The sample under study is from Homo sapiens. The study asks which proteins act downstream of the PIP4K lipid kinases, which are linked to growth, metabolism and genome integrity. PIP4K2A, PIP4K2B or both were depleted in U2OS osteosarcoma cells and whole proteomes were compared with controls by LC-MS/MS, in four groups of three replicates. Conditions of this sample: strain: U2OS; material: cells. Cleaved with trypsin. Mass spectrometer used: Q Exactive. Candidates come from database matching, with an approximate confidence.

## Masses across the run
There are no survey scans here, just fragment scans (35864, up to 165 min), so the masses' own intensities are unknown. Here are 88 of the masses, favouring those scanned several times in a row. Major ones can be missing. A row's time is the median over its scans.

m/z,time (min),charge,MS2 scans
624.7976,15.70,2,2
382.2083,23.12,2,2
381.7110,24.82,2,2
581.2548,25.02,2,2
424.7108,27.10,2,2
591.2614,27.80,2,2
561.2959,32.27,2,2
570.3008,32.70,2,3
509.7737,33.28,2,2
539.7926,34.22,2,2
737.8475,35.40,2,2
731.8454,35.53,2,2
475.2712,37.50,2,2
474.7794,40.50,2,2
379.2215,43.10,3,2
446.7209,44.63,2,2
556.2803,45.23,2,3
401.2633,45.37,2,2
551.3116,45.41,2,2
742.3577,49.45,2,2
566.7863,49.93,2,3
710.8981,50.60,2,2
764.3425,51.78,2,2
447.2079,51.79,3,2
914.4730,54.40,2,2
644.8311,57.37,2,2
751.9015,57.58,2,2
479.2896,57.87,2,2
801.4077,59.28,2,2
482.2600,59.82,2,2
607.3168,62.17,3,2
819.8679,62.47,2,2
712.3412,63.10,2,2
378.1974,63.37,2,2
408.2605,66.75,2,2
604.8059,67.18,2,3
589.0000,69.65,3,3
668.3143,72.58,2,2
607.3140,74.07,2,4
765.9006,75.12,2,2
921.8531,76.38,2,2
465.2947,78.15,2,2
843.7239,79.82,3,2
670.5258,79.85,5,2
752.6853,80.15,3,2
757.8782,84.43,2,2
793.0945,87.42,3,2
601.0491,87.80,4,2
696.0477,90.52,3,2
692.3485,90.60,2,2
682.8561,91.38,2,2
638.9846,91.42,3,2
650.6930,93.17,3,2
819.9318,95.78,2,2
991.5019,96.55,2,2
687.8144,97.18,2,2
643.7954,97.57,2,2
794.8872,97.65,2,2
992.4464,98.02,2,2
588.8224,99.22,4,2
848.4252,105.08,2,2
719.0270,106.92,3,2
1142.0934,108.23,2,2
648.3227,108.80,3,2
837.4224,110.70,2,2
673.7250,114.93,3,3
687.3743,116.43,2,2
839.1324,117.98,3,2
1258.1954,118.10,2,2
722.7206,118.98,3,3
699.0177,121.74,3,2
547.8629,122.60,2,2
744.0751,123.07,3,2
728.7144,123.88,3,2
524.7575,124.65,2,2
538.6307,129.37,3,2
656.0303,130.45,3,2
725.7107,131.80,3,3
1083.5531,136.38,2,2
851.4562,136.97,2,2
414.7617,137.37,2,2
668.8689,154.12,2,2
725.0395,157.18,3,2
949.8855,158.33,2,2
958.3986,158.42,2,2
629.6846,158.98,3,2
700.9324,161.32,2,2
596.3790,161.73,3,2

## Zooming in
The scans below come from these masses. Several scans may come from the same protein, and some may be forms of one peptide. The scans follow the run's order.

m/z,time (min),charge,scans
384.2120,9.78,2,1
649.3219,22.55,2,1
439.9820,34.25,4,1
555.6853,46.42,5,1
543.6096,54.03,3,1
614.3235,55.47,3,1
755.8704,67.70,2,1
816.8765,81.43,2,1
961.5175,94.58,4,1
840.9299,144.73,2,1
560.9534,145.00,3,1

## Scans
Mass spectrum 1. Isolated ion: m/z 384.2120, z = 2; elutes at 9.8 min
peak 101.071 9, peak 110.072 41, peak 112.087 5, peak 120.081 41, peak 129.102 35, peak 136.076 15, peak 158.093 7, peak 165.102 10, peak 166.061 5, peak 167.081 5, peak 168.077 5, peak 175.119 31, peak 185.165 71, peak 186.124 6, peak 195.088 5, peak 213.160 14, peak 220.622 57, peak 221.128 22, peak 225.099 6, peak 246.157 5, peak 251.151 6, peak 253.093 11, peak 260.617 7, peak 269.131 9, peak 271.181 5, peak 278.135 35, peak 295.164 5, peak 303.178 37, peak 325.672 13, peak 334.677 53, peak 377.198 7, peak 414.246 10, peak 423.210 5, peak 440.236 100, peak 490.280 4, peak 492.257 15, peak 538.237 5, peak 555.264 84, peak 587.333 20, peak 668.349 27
Candidates:
1. VIDHGAR (prob. 0.45)
2. VIHDGAR (prob. 0.30)
These differ by one swap of neighbours.
Identified fragments, assuming the first:
440.236 y4
555.264 y5
185.165 a2
220.622 y4^2+
334.677 y6^2+
110.072 imm(H)
303.178 y3
278.135 y5^2+
175.119 y1
668.349 y6
213.160 b2
325.672 y6-H2O^2+
253.093 internal-DH
269.131 y5-H2O^2+
158.093 y1-NH3
225.099 internal-DH-CO
246.157 y2
538.237 y5-NH3
195.088 internal-HG
423.210 y4-NH3
112.087 imm(R-NH3)

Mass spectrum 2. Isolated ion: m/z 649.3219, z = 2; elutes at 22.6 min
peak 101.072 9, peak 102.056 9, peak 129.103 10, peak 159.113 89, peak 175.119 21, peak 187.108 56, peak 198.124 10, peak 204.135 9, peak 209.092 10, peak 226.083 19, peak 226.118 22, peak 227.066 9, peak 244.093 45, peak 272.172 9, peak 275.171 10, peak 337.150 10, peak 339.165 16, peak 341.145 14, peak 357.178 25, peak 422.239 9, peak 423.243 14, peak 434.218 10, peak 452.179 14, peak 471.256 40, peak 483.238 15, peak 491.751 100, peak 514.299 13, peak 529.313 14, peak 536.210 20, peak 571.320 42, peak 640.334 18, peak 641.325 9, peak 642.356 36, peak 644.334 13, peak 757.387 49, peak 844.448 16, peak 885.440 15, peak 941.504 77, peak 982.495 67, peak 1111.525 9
Candidates:
1. SVEPQDAGPLER (prob. 0.99)
Protein: Opioid growth factor receptor (OGFR, Q9NZT2)
Identified fragments:
491.751 y9^2+
159.113 a2
982.495 y9
187.108 b2
757.387 y7
244.093 internal-QD
571.320 y5
642.356 y6
226.118 internal-PQ
175.119 y1
885.440 y8
483.238 y9-NH3^2+
341.145 internal-PQD
514.299 y4
434.218 y8-H2O^2+
198.124 internal-PQ-CO
102.056 imm(E)
101.072 imm(Q)

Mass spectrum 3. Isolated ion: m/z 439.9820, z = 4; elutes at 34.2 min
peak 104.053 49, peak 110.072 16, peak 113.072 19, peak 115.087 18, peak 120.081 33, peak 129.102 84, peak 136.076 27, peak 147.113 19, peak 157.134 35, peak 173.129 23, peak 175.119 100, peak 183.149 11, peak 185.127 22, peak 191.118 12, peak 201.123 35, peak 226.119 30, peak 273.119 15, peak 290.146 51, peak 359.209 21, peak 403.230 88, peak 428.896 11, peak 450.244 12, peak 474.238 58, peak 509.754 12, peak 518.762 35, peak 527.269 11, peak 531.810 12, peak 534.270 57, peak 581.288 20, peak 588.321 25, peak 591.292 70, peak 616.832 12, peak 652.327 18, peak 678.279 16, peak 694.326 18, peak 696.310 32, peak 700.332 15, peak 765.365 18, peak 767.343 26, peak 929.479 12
Candidates:
1. KMVDPEKPQLGMIDR (prob. 0.99)
Protein: Poly [ADP-ribose] polymerase 1 (PARP1, P09874)
Identified fragments:
175.119 y1
403.230 y3
591.292 y5
474.238 b4
534.270 y4
290.146 y2
104.053 imm(M)
518.762 b9-NH3^2+
226.119 internal-PQ
359.209 b3
273.119 y2-NH3
700.332 b6
929.479 y8
527.269 b9^2+

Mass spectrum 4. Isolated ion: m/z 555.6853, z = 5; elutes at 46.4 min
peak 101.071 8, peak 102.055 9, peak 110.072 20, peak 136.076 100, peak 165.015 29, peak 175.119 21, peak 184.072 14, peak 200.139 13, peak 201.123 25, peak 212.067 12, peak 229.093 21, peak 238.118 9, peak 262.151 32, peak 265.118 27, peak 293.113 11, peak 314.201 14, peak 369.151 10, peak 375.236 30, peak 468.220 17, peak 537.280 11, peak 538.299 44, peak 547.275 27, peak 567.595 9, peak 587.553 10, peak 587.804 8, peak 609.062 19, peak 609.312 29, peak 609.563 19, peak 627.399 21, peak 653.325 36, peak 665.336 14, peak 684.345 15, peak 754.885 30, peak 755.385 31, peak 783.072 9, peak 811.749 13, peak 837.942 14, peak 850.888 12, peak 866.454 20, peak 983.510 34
Candidates:
1. NNISSGHVPHGPLTRPSEQLDYLSR (prob. 0.90)
Protein: Double-stranded RNA-binding protein Staufen homolog 1 (STAU1, O95793)
Identified fragments:
136.076 imm(Y)
538.299 y4
653.325 y5
983.510 y17^2+
262.151 y2
375.236 y3
201.123 internal-IS
229.093 b2
175.119 y1
110.072 imm(H)
866.454 y15^2+
837.942 y14^2+
811.749 y22^3+
212.067 b2-NH3
369.151 internal-SSGH
102.055 imm(E)
101.071 imm(Q)

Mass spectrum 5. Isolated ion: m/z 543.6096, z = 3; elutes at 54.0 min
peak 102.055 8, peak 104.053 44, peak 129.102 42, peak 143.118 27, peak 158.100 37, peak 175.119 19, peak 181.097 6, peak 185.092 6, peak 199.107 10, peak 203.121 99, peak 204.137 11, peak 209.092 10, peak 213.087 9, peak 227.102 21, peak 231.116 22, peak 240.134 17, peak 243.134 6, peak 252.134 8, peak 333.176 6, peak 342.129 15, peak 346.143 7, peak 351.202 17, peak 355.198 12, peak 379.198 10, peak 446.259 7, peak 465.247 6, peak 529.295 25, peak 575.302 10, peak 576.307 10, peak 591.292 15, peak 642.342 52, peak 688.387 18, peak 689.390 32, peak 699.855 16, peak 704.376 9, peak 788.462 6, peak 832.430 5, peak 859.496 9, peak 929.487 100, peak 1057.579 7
Against scan 3, this peptide measures about 128.09 Da lighter. The peaks in common include scan 3's y1, y5 and y8. Shifted by that mass: that scan's b3 to 231.116 (b2 here), b4 to 346.143 (b3 here).
Candidates:
1. MVDPEKPQLGMIDR (prob. 0.99)
Protein: Poly [ADP-ribose] polymerase 1 (PARP1, P09874)
Identified fragments:
929.487 y8
203.121 a2
642.342 y11^2+
104.053 imm(M)
529.295 y9^2+
231.116 b2
175.119 y1
699.855 y12^2+
591.292 y5
342.129 internal-DPE
355.198 internal-PEK
704.376 y6
213.087 internal-DP
102.055 imm(E)
346.143 b3
1057.579 y9
185.092 internal-DP-CO
465.247 y8^2+
832.430 y7
Probable co-eluting peptide: EPAVLELEGK (2+, m/z 542.80): b2 227.102, y3 333.176, y4 446.259, y5 575.302, y6 688.387

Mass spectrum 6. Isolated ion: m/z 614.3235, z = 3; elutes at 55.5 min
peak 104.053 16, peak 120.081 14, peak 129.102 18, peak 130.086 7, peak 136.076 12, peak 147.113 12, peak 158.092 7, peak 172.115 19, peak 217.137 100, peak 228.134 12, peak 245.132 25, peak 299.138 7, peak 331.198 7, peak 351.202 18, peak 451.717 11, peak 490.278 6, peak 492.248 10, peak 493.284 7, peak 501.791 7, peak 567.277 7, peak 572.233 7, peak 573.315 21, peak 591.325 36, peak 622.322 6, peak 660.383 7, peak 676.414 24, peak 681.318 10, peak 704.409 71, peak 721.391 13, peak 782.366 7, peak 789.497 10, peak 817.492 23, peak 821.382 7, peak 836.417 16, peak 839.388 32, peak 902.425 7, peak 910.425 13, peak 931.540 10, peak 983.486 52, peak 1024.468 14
Candidates:
1. RVYATILNAGTNTDGFK (prob. 0.99)
Protein: Fatty acid synthase (FASN, P49327)
Identified fragments:
704.409 b6
591.325 b5
839.388 y8
676.414 a6
817.492 b7
573.315 b5-H2O
129.102 y1-H2O
351.202 y3
120.081 b2-NH3^2+
1024.468 y10
910.425 y9
228.134 internal-LN
147.113 y1
136.076 imm(Y)
681.318 y6
789.497 a7
931.540 b8
130.086 y1-NH3
501.791 b9^2+
782.366 y7
821.382 y8-H2O
567.277 y5
490.278 b4

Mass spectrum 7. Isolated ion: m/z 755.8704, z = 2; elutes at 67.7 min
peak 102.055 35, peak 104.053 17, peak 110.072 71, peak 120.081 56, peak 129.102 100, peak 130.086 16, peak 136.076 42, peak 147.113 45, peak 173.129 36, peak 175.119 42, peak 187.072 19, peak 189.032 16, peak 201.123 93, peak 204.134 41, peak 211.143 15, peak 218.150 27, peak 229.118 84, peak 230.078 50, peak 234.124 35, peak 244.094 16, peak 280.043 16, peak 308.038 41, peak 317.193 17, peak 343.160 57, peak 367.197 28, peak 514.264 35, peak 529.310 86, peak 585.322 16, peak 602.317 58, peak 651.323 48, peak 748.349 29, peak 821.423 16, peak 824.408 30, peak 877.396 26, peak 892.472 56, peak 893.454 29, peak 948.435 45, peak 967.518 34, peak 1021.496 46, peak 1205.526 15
Candidates:
1. VENFEAAVHFYGK (prob. 0.99)
Protein: Small glutamine-rich tetratricopeptide repeat-containing protein alpha (SGTA, O43765)
Identified fragments:
129.102 y1-H2O
201.123 a2
229.118 b2
110.072 imm(H)
343.160 b3
892.472 y8
120.081 imm(F)
651.323 y5
1021.496 y9
147.113 y1
136.076 imm(Y)
204.134 y2
514.264 y4
102.055 imm(E)
367.197 y3
821.423 y7
244.094 internal-EN
130.086 y1-NH3

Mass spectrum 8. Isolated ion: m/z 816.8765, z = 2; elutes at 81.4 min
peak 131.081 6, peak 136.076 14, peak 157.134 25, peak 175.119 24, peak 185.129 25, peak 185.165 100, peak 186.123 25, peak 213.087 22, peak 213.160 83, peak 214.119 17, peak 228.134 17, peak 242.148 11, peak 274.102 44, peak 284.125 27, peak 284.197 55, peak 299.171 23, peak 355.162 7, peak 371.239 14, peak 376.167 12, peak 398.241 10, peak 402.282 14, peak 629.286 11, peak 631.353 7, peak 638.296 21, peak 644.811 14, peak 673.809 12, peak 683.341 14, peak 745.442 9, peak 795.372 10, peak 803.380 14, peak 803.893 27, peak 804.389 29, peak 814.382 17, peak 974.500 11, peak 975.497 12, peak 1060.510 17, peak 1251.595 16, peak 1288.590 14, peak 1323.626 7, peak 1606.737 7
Candidates: no peptide assigned

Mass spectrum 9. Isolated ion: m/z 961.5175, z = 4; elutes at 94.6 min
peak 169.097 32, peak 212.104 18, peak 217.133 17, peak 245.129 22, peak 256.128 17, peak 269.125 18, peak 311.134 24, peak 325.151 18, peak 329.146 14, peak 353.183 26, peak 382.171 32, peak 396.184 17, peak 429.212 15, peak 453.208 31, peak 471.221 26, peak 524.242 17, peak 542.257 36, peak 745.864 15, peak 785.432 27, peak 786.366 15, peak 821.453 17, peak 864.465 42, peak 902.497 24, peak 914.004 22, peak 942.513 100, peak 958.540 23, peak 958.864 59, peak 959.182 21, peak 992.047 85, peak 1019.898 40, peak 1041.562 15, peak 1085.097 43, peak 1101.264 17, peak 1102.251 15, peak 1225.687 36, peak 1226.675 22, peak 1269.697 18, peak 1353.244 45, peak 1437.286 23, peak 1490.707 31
Candidates:
1. EQAAAAPFPSPAPASPAISVVGVSAGGHTLSRPPPAQVPR (prob. 0.90)
Protein: Transcription factor E3 (TFE3, P19532)
Identified fragments:
942.513 y19^2+
992.047 y20^2+
1353.244 y28^2+
1085.097 y22^2+
864.465 y17^2+
1019.898 y32^3+
1225.687 y25^2+
542.257 b6
169.097 internal-AP
382.171 b4-H2O
453.208 b5-H2O
1490.707 b16
785.432 y15^2+
471.221 b5
353.183 internal-PSPA
902.497 y28^3+
311.134 b3-H2O
1437.286 y30^2+
958.540 y30^3+
245.129 internal-PF
914.004 y18^2+
217.133 internal-PF-CO
256.128 internal-SPA
524.242 b6-H2O
1101.264 y34^3+
786.366 b8
429.212 internal-PFPS
329.146 b3

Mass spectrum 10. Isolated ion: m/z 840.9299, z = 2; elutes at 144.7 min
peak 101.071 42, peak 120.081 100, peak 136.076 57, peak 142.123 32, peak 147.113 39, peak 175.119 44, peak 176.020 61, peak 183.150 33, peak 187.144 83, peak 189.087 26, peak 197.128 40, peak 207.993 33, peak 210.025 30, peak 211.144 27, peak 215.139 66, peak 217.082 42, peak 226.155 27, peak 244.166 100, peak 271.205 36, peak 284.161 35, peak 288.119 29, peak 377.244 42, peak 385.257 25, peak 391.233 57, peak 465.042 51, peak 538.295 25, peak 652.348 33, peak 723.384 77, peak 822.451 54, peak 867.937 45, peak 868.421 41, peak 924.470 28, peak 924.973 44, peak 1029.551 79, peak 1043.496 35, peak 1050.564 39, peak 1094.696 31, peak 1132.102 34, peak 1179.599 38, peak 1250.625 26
Candidates:
1. ITSEAEDLVANFFPK (prob. 0.99)
Protein: Proteasome activator complex subunit 3 (PSME3, P61289)
Identified fragments:
244.166 y2
120.081 imm(F)
187.144 a2
723.384 y6
215.139 b2
391.233 y3
822.451 y7
217.082 internal-SE
197.128 b2-H2O
1050.564 y9
147.113 y1
1179.599 y10
284.161 b3-H2O
652.348 y5
288.119 internal-SEA
226.155 y2-H2O
1250.625 y11
189.087 internal-TS
538.295 y4

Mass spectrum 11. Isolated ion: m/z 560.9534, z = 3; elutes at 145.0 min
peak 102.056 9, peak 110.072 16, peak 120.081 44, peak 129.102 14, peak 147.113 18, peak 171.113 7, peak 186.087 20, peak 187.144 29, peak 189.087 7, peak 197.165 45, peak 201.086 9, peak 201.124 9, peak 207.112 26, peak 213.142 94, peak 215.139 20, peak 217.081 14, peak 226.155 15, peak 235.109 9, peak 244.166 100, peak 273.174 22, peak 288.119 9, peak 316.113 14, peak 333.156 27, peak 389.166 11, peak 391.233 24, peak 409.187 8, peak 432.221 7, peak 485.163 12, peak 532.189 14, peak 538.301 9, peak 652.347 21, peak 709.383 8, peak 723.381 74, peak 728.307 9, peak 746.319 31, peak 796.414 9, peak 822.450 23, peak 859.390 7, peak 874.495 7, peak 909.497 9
Same neutral mass as scan 10, at another charge and at about the same time. Shared peaks include that scan's b2, y1, y2, y3, y4, y5, y6 and y7.
Candidates:
1. ITSEAEDLVANFFPK (prob. 0.99)
Protein: Proteasome activator complex subunit 3 (PSME3, P61289)
Identified fragments:
244.166 y2
723.381 y6
120.081 imm(F)
746.319 b7
187.144 a2
333.156 internal-ANF
391.233 y3
822.450 y7
652.347 y5
186.087 internal-AN
215.139 b2
147.113 y1
226.155 y2-H2O
316.113 internal-AED
217.081 internal-SE
129.102 y1-H2O
389.166 internal-TSEA
201.086 internal-EA
728.307 b7-H2O
102.056 imm(E)
538.301 y4
288.119 internal-SEA
409.187 internal-NFF
171.113 internal-VA
432.221 internal-VANF
189.087 internal-TS

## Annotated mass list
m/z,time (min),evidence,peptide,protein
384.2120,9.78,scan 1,VIDHGAR (only a guess),-
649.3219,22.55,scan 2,SVEPQDAGPLER,OGFR
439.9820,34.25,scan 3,KMVDPEKPQLGMIDR,PARP1
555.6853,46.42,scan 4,NNISSGHVPHGPLTRPSEQLDYLSR,STAU1
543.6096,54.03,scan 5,MVDPEKPQLGMIDR,PARP1
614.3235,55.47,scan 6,RVYATILNAGTNTDGFK,FASN
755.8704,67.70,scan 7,VENFEAAVHFYGK,SGTA
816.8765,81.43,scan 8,unknown,-
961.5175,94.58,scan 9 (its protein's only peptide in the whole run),EQAAAAPFPSPAPASPAISVVGVSAGGHTLSRPPPAQVPR,TFE3 (rests on one peptide)
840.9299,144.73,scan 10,ITSEAEDLVANFFPK,PSME3
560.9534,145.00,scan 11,ITSEAEDLVANFFPK,PSME3

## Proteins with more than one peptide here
- Scans 3 and 5: 2 peptides of Poly [ADP-ribose] polymerase 1 (PARP1, P09874). These scans cover residues 142-156 of its 1014 residues.